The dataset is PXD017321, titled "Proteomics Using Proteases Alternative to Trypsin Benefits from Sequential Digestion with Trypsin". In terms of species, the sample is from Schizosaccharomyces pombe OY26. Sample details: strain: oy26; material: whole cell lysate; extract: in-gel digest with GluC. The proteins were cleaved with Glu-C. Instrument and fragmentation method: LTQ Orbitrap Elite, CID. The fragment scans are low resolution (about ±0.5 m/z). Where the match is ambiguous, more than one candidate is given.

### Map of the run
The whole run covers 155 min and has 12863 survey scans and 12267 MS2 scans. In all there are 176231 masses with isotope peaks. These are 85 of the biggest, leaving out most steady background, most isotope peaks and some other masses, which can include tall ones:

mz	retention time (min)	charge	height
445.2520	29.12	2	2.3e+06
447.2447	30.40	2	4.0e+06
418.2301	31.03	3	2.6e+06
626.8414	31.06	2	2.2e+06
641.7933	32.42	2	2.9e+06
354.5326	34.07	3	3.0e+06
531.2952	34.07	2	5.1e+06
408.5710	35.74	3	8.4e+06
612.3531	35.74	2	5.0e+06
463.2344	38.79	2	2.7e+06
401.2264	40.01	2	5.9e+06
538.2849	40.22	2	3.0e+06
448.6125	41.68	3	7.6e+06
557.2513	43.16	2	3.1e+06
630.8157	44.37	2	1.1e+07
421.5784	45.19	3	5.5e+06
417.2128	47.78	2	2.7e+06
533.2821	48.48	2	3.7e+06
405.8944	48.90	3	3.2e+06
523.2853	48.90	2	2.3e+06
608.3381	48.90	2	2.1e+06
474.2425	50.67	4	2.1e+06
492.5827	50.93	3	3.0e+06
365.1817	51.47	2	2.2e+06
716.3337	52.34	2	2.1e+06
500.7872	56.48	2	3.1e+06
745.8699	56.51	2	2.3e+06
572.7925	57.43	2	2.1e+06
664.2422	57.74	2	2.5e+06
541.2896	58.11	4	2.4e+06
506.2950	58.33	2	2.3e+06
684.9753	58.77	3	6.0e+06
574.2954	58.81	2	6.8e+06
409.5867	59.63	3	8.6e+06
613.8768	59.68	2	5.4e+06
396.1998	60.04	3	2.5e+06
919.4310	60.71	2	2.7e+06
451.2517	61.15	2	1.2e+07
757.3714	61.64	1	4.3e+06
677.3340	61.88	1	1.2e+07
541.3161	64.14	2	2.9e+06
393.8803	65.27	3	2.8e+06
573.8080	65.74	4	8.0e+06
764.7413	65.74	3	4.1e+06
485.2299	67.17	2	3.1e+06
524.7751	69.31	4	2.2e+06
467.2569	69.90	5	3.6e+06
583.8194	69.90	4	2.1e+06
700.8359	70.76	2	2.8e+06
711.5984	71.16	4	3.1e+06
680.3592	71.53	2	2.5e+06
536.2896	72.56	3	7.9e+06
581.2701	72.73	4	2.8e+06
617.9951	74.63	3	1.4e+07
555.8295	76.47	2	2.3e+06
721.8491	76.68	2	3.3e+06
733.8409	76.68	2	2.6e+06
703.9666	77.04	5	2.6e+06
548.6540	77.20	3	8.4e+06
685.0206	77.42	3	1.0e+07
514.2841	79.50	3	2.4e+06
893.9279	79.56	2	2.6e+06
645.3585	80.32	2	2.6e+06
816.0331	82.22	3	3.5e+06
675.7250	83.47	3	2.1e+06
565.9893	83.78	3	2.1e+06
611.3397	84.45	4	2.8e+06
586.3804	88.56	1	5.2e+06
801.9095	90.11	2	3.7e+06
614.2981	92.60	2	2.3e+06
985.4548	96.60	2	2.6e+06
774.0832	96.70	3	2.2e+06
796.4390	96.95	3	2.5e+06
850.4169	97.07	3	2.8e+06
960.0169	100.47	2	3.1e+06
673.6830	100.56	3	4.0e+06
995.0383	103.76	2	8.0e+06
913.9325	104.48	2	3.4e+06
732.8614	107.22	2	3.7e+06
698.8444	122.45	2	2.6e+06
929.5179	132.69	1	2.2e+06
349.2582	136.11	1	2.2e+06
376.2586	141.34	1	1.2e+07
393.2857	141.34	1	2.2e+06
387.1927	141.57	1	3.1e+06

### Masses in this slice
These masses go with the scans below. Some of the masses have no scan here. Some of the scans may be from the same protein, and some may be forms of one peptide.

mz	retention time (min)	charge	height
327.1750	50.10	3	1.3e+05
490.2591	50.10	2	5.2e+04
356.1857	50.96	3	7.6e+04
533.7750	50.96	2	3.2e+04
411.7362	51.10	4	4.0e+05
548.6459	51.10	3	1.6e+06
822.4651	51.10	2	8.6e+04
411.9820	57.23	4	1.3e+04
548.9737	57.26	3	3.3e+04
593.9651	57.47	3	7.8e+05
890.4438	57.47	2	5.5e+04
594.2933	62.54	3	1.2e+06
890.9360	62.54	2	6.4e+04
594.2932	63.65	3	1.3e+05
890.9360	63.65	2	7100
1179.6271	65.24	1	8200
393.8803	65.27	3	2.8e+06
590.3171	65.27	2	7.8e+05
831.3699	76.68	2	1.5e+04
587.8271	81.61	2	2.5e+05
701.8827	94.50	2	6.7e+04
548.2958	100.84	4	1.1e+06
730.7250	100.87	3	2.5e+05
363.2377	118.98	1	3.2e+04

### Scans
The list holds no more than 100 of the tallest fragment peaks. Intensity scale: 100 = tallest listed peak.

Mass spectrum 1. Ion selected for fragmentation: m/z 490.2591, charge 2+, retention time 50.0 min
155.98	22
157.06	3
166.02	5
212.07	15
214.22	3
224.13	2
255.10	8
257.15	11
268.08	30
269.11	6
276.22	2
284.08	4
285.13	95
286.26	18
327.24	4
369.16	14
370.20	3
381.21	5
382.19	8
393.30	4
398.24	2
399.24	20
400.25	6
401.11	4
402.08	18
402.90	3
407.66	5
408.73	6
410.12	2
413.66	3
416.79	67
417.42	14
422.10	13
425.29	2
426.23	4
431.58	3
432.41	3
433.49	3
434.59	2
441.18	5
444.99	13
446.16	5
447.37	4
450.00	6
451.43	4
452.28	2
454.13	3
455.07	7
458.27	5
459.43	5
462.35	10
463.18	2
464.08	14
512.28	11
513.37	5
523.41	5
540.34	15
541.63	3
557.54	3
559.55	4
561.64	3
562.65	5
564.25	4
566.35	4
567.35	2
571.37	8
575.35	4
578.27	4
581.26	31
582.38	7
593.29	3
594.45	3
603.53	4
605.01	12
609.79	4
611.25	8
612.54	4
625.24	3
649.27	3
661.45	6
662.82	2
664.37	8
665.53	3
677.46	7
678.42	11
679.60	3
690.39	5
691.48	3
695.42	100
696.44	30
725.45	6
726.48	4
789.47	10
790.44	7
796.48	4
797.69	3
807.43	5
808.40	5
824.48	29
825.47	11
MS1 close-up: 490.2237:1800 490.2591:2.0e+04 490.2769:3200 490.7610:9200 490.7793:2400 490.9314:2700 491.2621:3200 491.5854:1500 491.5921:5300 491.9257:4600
Possible peptides:
#1 FHNIVNVH (near certain)
Protein: Triosephosphate isomerase (tpi1, P07669)
Marked peaks: 155.98: y1, 255.10: y2, 257.15: a2, 285.13: b2, 369.16: y3, 370.20: y3 M+1, 381.21: b3-H2O, 382.19: b3-NH3, 399.24: b3, 400.25: b3 M+1, 416.79: y7^2+, 512.28: b4, 513.37: b4 M+1, 581.26: y5, 582.38: y5 M+1, 593.29: b5-H2O, 611.25: b5, 678.42: y6-NH3, 679.60: y6-NH3 M+1, 695.42: y6, 696.44: y6 M+1, 725.45: b6, 807.43: b7-NH3, 824.48: b7, 825.47: b7 M+1

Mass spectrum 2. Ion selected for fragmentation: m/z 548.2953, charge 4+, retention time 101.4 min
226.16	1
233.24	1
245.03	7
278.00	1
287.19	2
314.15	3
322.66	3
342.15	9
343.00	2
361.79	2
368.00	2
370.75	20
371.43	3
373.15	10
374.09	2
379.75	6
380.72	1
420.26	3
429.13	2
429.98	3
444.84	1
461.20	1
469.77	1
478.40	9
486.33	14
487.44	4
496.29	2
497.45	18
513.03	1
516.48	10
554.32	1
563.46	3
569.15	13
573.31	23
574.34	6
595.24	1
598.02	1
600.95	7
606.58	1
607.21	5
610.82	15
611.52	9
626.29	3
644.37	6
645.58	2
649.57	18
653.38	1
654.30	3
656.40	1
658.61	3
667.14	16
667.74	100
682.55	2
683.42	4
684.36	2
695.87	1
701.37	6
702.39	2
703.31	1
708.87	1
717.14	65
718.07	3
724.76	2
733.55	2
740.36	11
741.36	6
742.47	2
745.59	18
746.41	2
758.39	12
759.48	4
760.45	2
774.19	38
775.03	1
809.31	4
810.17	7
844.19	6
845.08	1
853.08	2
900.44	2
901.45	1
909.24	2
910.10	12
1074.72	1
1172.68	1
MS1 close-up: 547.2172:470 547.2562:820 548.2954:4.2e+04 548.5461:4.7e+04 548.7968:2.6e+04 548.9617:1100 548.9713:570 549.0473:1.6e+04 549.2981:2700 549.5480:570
Possible peptides:
#1 FLKFHDIDGFLVGGASLKPE (near certain)
Protein: Triosephosphate isomerase (tpi1, P07669)
Marked peaks: 245.03: y2, 287.19: y5^2+, 322.66: y6^2+, 373.15: y3, 374.09: y3 M+1, 379.75: y8^2+, 478.40: b12^3+, 486.33: y4, 487.44: y4 M+1, 497.45: b13^3+, 516.48: b14^3+, 569.15: b16^3+, 573.31: y5, 574.34: y5 M+1, 610.82: b10^2+, 626.29: y6-H2O, 644.37: y6, 649.57: b18^3+, 667.74: b11^2+, 683.42: y7-H2O, 701.37: y7, 702.39: y7 M+1, 717.14: b12^2+, 740.36: y8-H2O, 745.59: b13^2+, 758.39: y8, 774.19: b14^2+, 853.08: b16^2+

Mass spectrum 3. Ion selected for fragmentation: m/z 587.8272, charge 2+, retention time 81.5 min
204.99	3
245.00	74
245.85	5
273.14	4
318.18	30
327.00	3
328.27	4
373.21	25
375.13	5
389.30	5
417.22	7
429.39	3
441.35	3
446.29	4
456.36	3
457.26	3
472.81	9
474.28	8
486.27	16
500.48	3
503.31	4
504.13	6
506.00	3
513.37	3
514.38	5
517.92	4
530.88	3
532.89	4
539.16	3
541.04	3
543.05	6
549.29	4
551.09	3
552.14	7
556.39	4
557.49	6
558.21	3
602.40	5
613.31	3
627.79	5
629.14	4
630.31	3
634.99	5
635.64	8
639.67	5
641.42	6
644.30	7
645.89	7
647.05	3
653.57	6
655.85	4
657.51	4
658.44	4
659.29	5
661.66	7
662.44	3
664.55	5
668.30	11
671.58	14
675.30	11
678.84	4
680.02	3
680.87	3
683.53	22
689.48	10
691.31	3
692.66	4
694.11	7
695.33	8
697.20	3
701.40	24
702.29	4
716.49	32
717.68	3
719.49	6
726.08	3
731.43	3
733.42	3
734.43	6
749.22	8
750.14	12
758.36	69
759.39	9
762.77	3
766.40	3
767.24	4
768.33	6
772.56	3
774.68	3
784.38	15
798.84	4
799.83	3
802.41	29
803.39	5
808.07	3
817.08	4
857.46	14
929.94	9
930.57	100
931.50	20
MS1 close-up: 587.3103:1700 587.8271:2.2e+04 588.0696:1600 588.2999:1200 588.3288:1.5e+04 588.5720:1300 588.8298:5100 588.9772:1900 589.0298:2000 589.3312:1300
Against scan 2, this peptide measures about 1015.51 Da lighter. Recurring here: scan 2's y2, y3, y4, y7 and y8.
Possible peptides:
#1 GFLVGGASLKPE (near certain)
Protein: Triosephosphate isomerase (tpi1, P07669)
Marked peaks: 245.00: y2, 318.18: b3, 373.21: y3, 389.30: a4, 417.22: b4, 446.29: a5, 456.36: b5-H2O, 474.28: b5, 486.27: y4, 513.37: b6-H2O, 602.40: b7, 689.48: b8, 701.40: y7, 702.29: y7 M+1, 758.36: y8, 759.39: y8 M+1, 784.38: b9-H2O, 802.41: b9, 803.39: b9 M+1, 857.46: y9, 930.57: b10, 931.50: b10 M+1

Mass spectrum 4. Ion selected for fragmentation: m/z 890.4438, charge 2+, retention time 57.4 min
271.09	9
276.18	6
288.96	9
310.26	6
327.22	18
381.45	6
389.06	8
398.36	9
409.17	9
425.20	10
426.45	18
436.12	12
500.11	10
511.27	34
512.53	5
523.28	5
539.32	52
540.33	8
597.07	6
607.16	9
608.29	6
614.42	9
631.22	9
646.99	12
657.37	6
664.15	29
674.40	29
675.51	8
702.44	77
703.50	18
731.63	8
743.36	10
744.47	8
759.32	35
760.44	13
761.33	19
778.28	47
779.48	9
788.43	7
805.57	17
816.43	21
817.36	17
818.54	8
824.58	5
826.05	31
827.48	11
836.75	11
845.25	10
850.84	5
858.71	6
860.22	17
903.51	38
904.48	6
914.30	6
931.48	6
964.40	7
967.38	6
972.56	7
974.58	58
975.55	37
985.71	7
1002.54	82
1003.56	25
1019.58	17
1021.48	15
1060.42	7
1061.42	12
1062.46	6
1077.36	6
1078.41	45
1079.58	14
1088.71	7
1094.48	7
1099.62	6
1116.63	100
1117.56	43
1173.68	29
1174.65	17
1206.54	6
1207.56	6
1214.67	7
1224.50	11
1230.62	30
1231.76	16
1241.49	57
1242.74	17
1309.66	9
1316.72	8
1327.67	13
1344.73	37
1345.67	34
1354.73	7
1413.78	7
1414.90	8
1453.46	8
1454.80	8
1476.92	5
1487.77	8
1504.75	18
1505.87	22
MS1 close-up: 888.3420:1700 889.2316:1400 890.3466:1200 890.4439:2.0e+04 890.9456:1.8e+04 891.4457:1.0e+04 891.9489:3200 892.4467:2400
Possible peptides:
#1 GLRVIYGGSVNGGNC(cam)KE (near certain)
Protein: Triosephosphate isomerase (tpi1, P07669)
Marked peaks: 276.18: y2, 310.26: b3-NH3, 327.22: b3, 409.17: b4-NH3, 436.12: y3, 511.27: y10^2+, 539.32: b5, 540.33: b5 M+1, 607.16: y5, 664.15: y6, 674.40: a6, 702.44: b6, 703.50: b6 M+1, 759.32: b7, 760.44: b7 M+1, 761.33: y7-NH3, 778.28: y7, 788.43: a8, 805.57: y15^2+, 816.43: b8, 903.51: b9, 904.48: b9 M+1, 964.40: y9, 1002.54: b10, 1003.56: b10 M+1, 1021.48: y10, 1060.42: y11-H2O, 1061.42: y11-NH3, 1062.46: y11-NH3 M+1, 1078.41: y11, 1079.58: y11 M+1, 1099.62: b11-NH3, 1116.63: b11, 1117.56: b11 M+1, 1173.68: b12, 1174.65: b12 M+1, 1224.50: y12-NH3, 1230.62: b13, 1231.76: b13 M+1, 1241.49: y12, 1316.72: a14, 1327.67: b14-NH3, 1344.73: b14, 1345.67: b14 M+1, 1487.77: b15-NH3, 1504.75: b15, 1505.87: b15 M+1

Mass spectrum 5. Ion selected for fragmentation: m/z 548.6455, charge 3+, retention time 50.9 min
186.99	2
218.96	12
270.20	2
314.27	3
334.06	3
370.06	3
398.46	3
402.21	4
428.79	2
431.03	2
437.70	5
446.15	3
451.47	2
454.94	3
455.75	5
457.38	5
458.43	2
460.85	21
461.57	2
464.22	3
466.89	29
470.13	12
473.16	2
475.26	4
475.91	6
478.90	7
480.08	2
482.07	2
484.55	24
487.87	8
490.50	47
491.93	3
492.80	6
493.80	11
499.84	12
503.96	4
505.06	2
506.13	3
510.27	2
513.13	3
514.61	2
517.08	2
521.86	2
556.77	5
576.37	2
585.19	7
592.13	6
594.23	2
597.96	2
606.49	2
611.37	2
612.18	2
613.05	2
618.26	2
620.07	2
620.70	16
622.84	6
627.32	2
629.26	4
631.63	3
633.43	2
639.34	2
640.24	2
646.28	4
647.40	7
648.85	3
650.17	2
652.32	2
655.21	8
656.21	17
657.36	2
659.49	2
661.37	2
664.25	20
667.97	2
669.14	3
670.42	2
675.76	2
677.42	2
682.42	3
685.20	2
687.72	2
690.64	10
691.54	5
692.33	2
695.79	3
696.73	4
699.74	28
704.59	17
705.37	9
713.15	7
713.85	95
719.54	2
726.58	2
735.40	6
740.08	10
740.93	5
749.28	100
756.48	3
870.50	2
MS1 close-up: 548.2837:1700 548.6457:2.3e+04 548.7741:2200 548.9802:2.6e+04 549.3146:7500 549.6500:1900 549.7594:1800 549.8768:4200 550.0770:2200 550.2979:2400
Possible peptides:
#1 IRKWATNKLGASVAE (near certain)
Protein: Triosephosphate isomerase (tpi1, P07669)
Marked peaks: 218.96: y2, 499.84: b8^2+ or b14^3+, 620.70: b11^2+, 646.28: y7, 655.21: b5 or b12-H2O^2+, 664.25: b12^2+, 704.59: b13-H2O^2+, 713.85: b13^2+, 740.08: b14-H2O^2+, 749.28: b14^2+, 756.48: b6

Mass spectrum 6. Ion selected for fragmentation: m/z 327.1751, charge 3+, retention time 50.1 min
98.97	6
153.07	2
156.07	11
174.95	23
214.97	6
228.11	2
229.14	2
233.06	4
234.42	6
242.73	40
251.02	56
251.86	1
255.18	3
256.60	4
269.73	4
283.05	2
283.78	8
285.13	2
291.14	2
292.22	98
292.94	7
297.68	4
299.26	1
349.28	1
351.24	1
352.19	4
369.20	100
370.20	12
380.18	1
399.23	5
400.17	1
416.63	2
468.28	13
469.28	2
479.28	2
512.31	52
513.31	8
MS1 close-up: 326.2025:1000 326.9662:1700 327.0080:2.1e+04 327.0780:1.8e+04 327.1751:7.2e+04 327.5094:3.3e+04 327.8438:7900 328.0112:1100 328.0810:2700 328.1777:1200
Same neutral mass as scan 1, at another charge and at about the same time. Shared peaks include that scan's b2, b3, b4, y1, y2 and y3.
Possible peptides:
#1 FHNIVNVH (near certain)
Protein: Triosephosphate isomerase (tpi1, P07669)
Marked peaks: 156.07: y1, 255.18: y2, 256.60: b4^2+, 285.13: b2, 291.14: y5^2+, 352.19: y3-NH3, 369.20: y3, 370.20: y3 M+1, 399.23: b3, 400.17: b3 M+1, 468.28: y4, 469.28: y4 M+1, 512.31: b4, 513.31: b4 M+1

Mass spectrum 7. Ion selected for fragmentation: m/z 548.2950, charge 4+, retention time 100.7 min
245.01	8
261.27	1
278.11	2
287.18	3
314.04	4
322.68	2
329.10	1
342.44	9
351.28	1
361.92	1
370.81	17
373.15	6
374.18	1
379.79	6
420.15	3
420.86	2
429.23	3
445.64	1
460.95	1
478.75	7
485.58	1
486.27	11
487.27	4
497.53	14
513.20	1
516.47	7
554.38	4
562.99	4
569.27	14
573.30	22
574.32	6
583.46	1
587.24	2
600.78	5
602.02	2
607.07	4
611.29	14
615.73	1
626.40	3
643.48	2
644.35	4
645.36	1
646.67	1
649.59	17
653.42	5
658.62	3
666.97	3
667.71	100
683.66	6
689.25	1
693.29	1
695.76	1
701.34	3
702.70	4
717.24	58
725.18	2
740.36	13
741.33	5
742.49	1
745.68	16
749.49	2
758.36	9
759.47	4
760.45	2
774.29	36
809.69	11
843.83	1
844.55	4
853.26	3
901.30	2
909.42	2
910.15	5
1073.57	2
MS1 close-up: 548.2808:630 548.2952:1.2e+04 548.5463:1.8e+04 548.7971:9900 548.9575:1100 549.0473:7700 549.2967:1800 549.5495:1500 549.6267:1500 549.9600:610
Same precursor as scan 2. Recurring here: scan 2's y3, y4, y5, y5^2+, y6, y7, y8 and y8^2+.
Possible peptides:
#1 FLKFHDIDGFLVGGASLKPE (near certain)
Protein: Triosephosphate isomerase (tpi1, P07669)
Marked peaks: 245.01: y2, 287.18: y5^2+, 373.15: y3, 374.18: y3 M+1, 379.79: y8^2+, 429.23: y9^2+, 486.27: y4, 487.27: y4 M+1, 497.53: b13^3+, 569.27: b16^3+, 573.30: y5, 574.32: y5 M+1, 611.29: b10^2+, 626.40: y6-H2O, 644.35: y6, 645.36: y6 M+1, 649.59: b18^3+, 667.71: b11^2+, 701.34: y7, 717.24: b12^2+, 740.36: y8-H2O, 745.68: b13^2+, 758.36: y8, 774.29: b14^2+, 809.69: b15^2+, 909.42: b17^2+

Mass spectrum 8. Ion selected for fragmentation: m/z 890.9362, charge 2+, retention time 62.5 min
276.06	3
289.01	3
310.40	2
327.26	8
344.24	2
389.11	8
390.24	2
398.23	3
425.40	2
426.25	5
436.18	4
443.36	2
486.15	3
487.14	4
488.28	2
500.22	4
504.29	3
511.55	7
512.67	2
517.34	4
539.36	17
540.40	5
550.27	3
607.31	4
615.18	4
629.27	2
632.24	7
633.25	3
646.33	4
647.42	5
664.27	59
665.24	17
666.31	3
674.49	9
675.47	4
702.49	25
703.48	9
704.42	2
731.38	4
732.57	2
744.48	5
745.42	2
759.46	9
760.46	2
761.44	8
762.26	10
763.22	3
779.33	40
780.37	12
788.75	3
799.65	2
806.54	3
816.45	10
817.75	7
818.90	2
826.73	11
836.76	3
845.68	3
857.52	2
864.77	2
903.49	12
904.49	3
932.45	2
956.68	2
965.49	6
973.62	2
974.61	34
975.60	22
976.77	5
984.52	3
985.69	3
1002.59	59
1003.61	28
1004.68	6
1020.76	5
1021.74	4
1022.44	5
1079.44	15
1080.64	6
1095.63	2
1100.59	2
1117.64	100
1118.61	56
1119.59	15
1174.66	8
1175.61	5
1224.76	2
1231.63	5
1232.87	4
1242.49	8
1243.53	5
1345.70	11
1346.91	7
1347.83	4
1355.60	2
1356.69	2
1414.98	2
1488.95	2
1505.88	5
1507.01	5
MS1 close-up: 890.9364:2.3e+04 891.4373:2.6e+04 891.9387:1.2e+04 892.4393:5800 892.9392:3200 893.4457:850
Compared with scan 4, this peptide measures about 0.98 Da heavier. The peaks in common include that scan's b7, b8, b9, b10, y2, y3, y5 and y6.
Possible peptides:
#1 GLRVIYGGSVN(deam)GGNC(cam)KE (near certain)
Protein: Triosephosphate isomerase (tpi1, P07669)
Marked peaks: 276.06: y2, 327.26: b3, 398.23: a4, 426.25: b4, 436.18: y3, 539.36: b5, 550.27: y4, 607.31: y5, 646.33: y6-H2O, 664.27: y6, 665.24: y6 M+1, 674.49: a6, 702.49: b6, 703.48: b6 M+1, 731.38: a7, 759.46: b7, 760.46: b7 M+1, 762.26: y7-NH3, 763.22: y7-NH3 M+1, 779.33: y7, 780.37: y7 M+1, 816.45: b8, 903.49: b9, 904.49: b9 M+1, 965.49: y9, 974.61: a10, 984.52: b10-H2O, 1002.59: b10, 1003.61: b10 M+1, 1022.44: y10, 1079.44: y11, 1100.59: b11-NH3, 1117.64: b11, 1118.61: b11 M+1, 1174.66: b12, 1175.61: b12 M+1, 1231.63: b13, 1242.49: y12, 1243.53: y12 M+1, 1345.70: b14, 1355.60: y13, 1356.69: y13 M+1

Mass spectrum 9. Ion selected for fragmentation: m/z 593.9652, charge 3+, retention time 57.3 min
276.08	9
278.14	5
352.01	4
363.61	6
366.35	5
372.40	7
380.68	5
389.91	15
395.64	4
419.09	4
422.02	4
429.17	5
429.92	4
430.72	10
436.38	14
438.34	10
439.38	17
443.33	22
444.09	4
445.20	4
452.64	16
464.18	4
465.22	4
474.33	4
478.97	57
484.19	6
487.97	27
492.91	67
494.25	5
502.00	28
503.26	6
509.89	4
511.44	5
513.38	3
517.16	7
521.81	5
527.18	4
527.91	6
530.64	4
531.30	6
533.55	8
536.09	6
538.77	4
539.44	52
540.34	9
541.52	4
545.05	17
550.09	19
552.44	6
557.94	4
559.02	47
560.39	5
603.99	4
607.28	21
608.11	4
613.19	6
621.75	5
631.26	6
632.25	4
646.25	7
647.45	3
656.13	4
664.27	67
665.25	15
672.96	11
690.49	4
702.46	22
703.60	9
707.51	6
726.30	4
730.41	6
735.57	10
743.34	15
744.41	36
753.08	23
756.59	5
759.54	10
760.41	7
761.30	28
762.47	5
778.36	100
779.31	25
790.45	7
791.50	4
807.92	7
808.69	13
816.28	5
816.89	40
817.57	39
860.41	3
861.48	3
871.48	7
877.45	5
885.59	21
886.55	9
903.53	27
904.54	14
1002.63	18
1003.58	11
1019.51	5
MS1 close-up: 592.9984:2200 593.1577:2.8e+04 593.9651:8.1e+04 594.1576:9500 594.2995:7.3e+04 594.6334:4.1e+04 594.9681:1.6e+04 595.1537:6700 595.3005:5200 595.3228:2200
Same neutral mass as scan 4, in a different charge state and at about the same time. Shared peaks include that scan's b6, b7, b9, b10, y2, y5, y6 and y7.
Possible peptides:
#1 GLRVIYGGSVNGGNC(cam)KE (near certain)
Protein: Triosephosphate isomerase (tpi1, P07669)
Marked peaks: 276.08: y2, 389.91: y7^2+, 439.38: y8^2+, 443.33: b9-H2O^2+, 492.91: b10-H2O^2+, 502.00: b10^2+, 539.44: b5, 540.34: b5 M+1, 559.02: b11^2+, 607.28: y5, 608.11: y5 M+1, 646.25: y6-H2O, 664.27: y6, 665.25: y6 M+1, 672.96: b14^2+, 702.46: b6, 703.60: b6 M+1, 753.08: b15^2+, 759.54: b7, 761.30: y7-NH3, 762.47: y7-NH3 M+1, 778.36: y7, 779.31: y7 M+1, 816.89: b16^2+, 877.45: y8, 903.53: b9, 904.54: b9 M+1, 1002.63: b10, 1003.58: b10 M+1

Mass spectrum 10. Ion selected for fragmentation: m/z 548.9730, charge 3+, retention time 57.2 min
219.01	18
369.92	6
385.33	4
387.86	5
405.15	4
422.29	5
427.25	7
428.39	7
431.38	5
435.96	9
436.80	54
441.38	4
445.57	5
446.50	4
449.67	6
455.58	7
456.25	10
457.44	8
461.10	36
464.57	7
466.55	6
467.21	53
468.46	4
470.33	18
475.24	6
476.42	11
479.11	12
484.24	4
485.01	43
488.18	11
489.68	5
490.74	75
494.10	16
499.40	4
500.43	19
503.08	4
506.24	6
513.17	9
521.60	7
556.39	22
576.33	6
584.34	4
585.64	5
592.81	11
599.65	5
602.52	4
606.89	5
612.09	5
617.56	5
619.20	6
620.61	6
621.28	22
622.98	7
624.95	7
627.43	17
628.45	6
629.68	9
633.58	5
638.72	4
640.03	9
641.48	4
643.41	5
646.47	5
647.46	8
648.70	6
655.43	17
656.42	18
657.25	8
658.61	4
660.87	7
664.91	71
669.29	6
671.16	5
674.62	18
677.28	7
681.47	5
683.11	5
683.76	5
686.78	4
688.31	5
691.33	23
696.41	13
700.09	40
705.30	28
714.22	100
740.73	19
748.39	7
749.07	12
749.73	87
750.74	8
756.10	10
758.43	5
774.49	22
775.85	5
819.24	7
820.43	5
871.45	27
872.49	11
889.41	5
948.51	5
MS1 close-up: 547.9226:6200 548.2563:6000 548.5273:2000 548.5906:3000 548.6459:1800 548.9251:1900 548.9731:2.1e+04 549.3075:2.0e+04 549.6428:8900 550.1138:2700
Against scan 5, the neutral mass is about 0.98 Da heavier. Recurring here: scan 5's b13^2+, b14^2+, y2 and y7.
Possible peptides:
#1 IRKWATN(deam)KLGASVAE (near certain)
Protein: Triosephosphate isomerase (tpi1, P07669)
Marked peaks: 219.01: y2, 405.15: y4, 476.42: y5 or b13^3+, 500.43: b8^2+, 584.34: b4, 621.28: b11^2+, 627.43: a5, 646.47: y7, 655.43: b5, 714.22: b13^2+, 749.73: b14^2+, 774.49: y8, 871.45: b7, 872.49: b7 M+1, 889.41: y9

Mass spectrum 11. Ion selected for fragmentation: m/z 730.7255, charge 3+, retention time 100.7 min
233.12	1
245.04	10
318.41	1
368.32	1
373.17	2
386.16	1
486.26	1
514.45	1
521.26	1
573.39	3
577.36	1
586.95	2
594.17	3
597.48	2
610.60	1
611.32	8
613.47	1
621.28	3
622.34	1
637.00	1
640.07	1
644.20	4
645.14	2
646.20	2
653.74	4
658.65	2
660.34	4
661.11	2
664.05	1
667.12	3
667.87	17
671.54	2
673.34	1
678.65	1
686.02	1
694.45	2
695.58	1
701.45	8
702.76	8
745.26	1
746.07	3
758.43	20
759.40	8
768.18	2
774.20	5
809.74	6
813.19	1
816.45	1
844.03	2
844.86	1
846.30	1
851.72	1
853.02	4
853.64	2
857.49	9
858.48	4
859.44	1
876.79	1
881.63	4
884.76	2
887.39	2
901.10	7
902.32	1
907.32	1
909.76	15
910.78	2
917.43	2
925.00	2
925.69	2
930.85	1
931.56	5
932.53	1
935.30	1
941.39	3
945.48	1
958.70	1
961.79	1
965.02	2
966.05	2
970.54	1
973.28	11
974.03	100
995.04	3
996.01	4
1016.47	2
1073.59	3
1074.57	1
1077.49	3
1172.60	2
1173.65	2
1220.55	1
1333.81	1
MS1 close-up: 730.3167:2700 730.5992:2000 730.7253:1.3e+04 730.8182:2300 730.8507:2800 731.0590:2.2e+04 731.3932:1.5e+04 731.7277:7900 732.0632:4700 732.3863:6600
Same neutral mass as scan 2, at another charge. Recurring here: scan 2's b14^2+, b16^2+, y2, y3, y5, y7 and y8.
Possible peptides:
#1 FLKFHDIDGFLVGGASLKPE (near certain)
Protein: Triosephosphate isomerase (tpi1, P07669)
Marked peaks: 245.04: y2, 373.17: y3, 573.39: y5, 701.45: y7, 758.43: y8, 774.20: b14^2+, 809.74: b15^2+, 844.03: b16-H2O^2+, 853.02: b16^2+, 857.49: y9, 858.48: y9 M+1, 909.76: b17^2+, 974.03: b18^2+, 1073.59: b9, 1074.57: b9 M+1

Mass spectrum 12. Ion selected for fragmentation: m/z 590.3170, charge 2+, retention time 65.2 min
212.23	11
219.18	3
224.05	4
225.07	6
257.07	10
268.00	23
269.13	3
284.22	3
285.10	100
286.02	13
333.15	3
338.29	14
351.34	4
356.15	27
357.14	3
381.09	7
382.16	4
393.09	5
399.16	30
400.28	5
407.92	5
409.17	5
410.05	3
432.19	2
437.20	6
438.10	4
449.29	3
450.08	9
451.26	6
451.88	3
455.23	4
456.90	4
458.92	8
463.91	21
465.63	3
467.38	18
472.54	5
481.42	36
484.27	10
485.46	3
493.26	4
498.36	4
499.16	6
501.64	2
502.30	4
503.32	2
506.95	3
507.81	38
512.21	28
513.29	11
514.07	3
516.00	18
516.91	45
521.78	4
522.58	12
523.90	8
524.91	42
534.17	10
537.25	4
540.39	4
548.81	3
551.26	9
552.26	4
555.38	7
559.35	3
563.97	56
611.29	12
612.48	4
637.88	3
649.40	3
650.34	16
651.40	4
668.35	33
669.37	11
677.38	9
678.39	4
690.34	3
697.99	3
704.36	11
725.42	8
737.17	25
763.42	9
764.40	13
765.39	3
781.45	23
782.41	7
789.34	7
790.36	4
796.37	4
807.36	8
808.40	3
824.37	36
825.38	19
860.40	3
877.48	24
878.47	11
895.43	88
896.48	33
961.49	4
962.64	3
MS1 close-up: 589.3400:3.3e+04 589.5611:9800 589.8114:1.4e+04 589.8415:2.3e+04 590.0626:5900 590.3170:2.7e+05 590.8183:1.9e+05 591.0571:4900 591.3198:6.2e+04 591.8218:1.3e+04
Compared with scan 1, the neutral mass is about 200.12 Da heavier. Shared peaks include scan 1's b2, b3, b4, b5, b6 and b7. Shifted by that mass, divided by the ion's charge: that scan's y1 to 356.15 (y3 here), y2 to 455.23 (y4 here), y5 to 781.45 (y7 here), y6 to 895.43 (y8 here), y7^2+ to 516.91 (y9^2+ here).
Possible peptides:
#1 FHNIVNVHSL (near certain)
Protein: Triosephosphate isomerase (tpi1, P07669)
Marked peaks: 219.18: y2, 257.07: a2, 285.10: b2, 356.15: y3, 357.14: y3 M+1, 381.09: b3-H2O, 399.16: b3, 400.28: b3 M+1, 437.20: y4-H2O, 455.23: y4, 481.42: b8^2+, 484.27: a4, 512.21: b4, 513.29: b4 M+1, 516.91: y9^2+, 524.91: b9^2+, 551.26: y5-H2O, 611.29: b5, 612.48: b5 M+1, 650.34: y6-H2O, 668.35: y6, 669.37: y6 M+1, 725.42: b6, 763.42: y7-H2O, 764.40: y7-NH3, 765.39: y7-NH3 M+1, 781.45: y7, 782.41: y7 M+1, 807.36: b7-NH3, 808.40: b7-NH3 M+1, 824.37: b7, 825.38: b7 M+1, 877.48: y8-H2O, 895.43: y8, 896.48: y8 M+1, 961.49: b8

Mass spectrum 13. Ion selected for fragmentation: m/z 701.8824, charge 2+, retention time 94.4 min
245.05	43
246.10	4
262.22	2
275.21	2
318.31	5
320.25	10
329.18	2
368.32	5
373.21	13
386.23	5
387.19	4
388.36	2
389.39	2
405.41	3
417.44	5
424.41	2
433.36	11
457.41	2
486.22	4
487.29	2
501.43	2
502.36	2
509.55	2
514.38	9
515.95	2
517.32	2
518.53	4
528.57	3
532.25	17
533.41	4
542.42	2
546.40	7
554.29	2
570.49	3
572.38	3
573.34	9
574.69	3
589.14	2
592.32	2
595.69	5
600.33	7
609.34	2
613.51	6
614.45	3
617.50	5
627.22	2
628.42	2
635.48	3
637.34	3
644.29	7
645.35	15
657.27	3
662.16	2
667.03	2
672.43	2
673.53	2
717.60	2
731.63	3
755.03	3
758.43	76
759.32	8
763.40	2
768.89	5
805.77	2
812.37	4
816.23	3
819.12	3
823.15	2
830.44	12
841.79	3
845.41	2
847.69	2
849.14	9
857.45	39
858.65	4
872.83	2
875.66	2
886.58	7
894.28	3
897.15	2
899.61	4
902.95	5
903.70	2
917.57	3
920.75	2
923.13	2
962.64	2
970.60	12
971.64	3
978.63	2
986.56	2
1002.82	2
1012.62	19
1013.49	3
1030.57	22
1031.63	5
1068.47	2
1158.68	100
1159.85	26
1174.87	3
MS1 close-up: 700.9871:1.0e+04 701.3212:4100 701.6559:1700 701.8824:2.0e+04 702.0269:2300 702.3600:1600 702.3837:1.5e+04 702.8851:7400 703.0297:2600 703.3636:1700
Against scan 3, this peptide measures about 228.11 Da heavier. Recurring here: scan 3's y2, y3, y4, y8 and y9. Moved by the same mass: that scan's b3 to 546.40 (b5 here), b4 to 645.35 (b6 here), b7 to 830.44 (b9 here), b8 to 917.57 (b10 here), b9 to 1030.57 (b11 here).
Possible peptides:
#1 IDGFLVGGASLKPE (near certain)
Protein: Triosephosphate isomerase (tpi1, P07669)
Marked peaks: 245.05: y2, 373.21: y3, 433.36: b4, 486.22: y4, 546.40: b5, 573.34: y5, 644.29: y6, 645.35: b6, 758.43: y8, 812.37: b9-H2O, 830.44: b9, 857.45: y9, 858.65: y9 M+1, 917.57: b10, 970.60: y10, 971.64: y10 M+1, 1012.62: b11-H2O, 1013.49: b11-H2O M+1, 1030.57: b11, 1031.63: b11 M+1, 1158.68: b12, 1159.85: b12 M+1

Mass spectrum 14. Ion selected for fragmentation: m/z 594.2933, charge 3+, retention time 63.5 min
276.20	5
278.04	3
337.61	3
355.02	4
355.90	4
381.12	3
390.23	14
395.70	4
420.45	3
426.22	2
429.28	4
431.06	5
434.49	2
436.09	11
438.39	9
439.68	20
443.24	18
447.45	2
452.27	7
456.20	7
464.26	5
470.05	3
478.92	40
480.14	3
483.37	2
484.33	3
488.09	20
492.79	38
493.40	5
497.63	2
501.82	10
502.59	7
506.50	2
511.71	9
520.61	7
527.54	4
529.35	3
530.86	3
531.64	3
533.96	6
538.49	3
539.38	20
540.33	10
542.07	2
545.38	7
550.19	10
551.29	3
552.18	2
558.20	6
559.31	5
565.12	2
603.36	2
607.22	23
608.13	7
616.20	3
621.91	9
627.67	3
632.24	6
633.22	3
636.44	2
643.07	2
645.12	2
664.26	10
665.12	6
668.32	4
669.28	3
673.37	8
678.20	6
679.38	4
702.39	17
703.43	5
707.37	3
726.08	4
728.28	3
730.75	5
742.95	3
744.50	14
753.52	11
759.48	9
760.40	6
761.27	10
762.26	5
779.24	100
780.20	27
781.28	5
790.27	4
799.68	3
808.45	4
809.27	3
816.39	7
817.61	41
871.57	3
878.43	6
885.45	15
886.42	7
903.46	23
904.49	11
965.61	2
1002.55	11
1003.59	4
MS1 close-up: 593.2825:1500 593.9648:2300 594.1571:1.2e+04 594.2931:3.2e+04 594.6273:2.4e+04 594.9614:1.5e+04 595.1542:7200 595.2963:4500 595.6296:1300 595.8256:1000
The same neutral mass as scan 8, at another charge. Shared peaks include scan 8's b9, b10, y2, y3, y4, y5, y6 and y7.
Possible peptides:
#1 GLRVIYGGSVN(deam)GGNC(cam)KE (near certain)
Protein: Triosephosphate isomerase (tpi1, P07669)
Marked peaks: 276.20: y2, 390.23: y7^2+, 426.22: b4, 436.09: y3, 439.68: y8^2+, 443.24: b9-H2O^2+, 492.79: b10-H2O^2+, 501.82: b10^2+, 511.71: y10^2+, 539.38: b5, 550.19: y4, 551.29: y4 M+1, 607.22: y5, 608.13: y5 M+1, 621.91: y12^2+, 664.26: y6, 673.37: b14^2+, 702.39: b6, 703.43: b6 M+1, 744.50: b15-H2O^2+, 753.52: b15^2+, 759.48: b7, 760.40: b7 M+1, 761.27: y7-H2O, 779.24: y7, 780.20: y7 M+1, 816.39: b8, 817.61: b16^2+, 885.45: b9-H2O, 903.46: b9, 904.49: b9 M+1, 1002.55: b10, 1003.59: b10 M+1

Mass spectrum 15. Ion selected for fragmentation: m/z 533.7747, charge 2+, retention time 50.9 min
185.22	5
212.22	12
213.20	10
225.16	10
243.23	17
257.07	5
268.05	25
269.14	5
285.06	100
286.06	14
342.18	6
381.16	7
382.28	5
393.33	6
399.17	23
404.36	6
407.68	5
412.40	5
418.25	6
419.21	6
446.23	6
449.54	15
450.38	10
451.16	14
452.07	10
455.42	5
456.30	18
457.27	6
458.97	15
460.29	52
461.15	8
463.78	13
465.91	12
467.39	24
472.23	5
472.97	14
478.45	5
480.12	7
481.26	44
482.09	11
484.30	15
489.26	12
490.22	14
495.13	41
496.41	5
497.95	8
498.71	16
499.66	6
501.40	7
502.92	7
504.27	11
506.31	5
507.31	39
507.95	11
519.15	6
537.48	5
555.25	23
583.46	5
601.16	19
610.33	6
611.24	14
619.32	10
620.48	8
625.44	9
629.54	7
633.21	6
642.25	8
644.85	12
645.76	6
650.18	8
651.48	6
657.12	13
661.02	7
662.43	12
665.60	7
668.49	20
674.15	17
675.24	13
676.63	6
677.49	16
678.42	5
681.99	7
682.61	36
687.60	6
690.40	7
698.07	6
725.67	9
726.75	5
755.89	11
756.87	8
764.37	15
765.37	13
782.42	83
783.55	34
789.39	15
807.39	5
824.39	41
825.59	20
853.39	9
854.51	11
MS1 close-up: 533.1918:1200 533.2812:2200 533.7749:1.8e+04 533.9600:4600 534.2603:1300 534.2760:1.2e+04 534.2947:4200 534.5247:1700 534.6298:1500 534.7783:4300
Compared with scan 1, the neutral mass is about 87.03 Da heavier. Recurring here: that scan's b2, b3, b5 and b7. Shifted by that mass: that scan's y1 to 243.23 (y2 here), y2 to 342.18 (y3 here), y3 to 456.30 (y4 here), y5 to 668.49 (y6 here), y6 to 782.42 (y7 here).
Possible peptides:
#1 FHNIVNVHS (near certain)
Protein: Triosephosphate isomerase (tpi1, P07669)
Marked peaks: 243.23: y2, 257.07: a2, 285.06: b2, 342.18: y3, 381.16: b3-H2O, 399.17: b3, 456.30: y4, 457.27: y4 M+1, 460.29: y8^2+, 481.26: b8^2+, 555.25: y5, 611.24: b5, 668.49: y6, 782.42: y7, 783.55: y7 M+1, 807.39: b7-NH3, 824.39: b7

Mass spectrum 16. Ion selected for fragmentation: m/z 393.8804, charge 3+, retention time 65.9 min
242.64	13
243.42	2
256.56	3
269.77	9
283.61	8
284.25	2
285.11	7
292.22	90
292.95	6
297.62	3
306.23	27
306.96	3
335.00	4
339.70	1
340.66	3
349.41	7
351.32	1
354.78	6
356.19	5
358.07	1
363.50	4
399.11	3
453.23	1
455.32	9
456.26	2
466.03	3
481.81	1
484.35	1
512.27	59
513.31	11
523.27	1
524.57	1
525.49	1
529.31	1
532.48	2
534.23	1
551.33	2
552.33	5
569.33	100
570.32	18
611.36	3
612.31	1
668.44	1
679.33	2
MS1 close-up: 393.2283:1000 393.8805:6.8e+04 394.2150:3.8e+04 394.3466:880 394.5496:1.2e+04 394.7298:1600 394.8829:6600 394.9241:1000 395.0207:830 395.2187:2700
The same neutral mass as scan 12, in a different charge state. Recurring here: that scan's b2, b3, b4, b5, y3 and y4.
Possible peptides:
#1 FHNIVNVHSL (near certain)
Protein: Triosephosphate isomerase (tpi1, P07669)
Marked peaks: 285.11: b2, 306.23: b5^2+, 356.19: y3, 399.11: b3, 455.32: y4, 456.26: y4 M+1, 512.27: b4, 513.31: b4 M+1, 552.33: y5-NH3, 569.33: y5, 570.32: y5 M+1, 611.36: b5, 612.31: b5 M+1

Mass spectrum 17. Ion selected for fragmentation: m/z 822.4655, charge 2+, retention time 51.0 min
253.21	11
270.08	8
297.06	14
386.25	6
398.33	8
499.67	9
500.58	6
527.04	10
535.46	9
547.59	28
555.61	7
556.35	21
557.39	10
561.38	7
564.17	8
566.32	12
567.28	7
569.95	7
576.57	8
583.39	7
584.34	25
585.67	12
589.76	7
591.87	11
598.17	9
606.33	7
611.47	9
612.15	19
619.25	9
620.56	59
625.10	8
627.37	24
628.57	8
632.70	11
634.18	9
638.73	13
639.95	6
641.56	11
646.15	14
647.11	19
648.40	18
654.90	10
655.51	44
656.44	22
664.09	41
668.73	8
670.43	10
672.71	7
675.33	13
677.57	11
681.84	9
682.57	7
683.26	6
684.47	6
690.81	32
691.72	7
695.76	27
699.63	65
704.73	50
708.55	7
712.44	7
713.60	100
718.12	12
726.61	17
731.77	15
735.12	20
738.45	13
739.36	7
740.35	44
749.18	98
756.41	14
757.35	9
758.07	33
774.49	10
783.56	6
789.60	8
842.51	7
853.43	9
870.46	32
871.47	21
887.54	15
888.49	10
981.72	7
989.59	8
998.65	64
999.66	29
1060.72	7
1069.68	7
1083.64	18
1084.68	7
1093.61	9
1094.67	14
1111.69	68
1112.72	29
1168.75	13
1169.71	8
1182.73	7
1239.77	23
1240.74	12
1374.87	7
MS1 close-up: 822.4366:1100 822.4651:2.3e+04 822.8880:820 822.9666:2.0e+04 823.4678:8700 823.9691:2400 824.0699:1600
The same neutral mass as scan 5, at another charge and at about the same time. Shared peaks include that scan's b11^2+, b12^2+, b13^2+ and b14^2+.
Possible peptides:
#1 IRKWATNKLGASVAE (near certain)
Protein: Triosephosphate isomerase (tpi1, P07669)
Marked peaks: 253.21: b2-NH3, 270.08: b2, 398.33: b3, 556.35: a4, 566.32: b4-H2O, 584.34: b4, 620.56: b11^2+, 627.37: a5, 655.51: b5, 656.44: b5 M+1, 664.09: b12^2+, 713.60: b13^2+, 738.45: b6-H2O, 749.18: b14^2+, 756.41: b6 or y8-H2O, 774.49: y8, 842.51: a7, 853.43: b7-NH3, 870.46: b7, 888.49: y9, 981.72: b8-NH3, 989.59: y10, 998.65: b8, 999.66: b8 M+1, 1060.72: y11, 1093.61: b9-H2O, 1094.67: b9-NH3, 1111.69: b9, 1112.72: b9 M+1, 1168.75: b10, 1169.71: b10 M+1, 1239.77: b11, 1240.74: b11 M+1, 1374.87: y13

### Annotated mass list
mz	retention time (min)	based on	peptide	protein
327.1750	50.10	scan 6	FHNIVNVH	tpi1
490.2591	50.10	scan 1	FHNIVNVH	tpi1
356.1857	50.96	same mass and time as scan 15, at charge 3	FHNIVNVHS	tpi1
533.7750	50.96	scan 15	FHNIVNVHS	tpi1
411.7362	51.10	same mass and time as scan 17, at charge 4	IRKWATNKLGASVAE	tpi1
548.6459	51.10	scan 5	IRKWATNKLGASVAE	tpi1
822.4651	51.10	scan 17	IRKWATNKLGASVAE	tpi1
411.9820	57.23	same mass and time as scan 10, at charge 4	IRKWATN(deam)KLGASVAE	tpi1
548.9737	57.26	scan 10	IRKWATN(deam)KLGASVAE	tpi1
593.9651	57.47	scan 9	GLRVIYGGSVNGGNC(cam)KE	tpi1
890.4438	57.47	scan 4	GLRVIYGGSVNGGNC(cam)KE	tpi1
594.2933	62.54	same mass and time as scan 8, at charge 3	GLRVIYGGSVN(deam)GGNC(cam)KE	tpi1
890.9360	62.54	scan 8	GLRVIYGGSVN(deam)GGNC(cam)KE	tpi1
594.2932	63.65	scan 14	GLRVIYGGSVN(deam)GGNC(cam)KE	tpi1
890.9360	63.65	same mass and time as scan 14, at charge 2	GLRVIYGGSVN(deam)GGNC(cam)KE	tpi1
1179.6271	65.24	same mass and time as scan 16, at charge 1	FHNIVNVHSL	tpi1
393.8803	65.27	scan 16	FHNIVNVHSL	tpi1
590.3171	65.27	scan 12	FHNIVNVHSL	tpi1
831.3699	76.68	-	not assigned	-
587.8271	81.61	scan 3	GFLVGGASLKPE	tpi1
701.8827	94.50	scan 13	IDGFLVGGASLKPE	tpi1
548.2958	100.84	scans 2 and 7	FLKFHDIDGFLVGGASLKPE	tpi1
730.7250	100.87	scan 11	FLKFHDIDGFLVGGASLKPE	tpi1
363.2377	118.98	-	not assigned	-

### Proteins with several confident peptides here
- Scans 1, 2, 3, 4, 5, 6, 7, 8, 9, 10, 11, 12, 13, 14, 15, 16 and 17: 8 peptides of Triosephosphate isomerase (tpi1, P07669). These scans cover residues 188-249 of its 249 residues.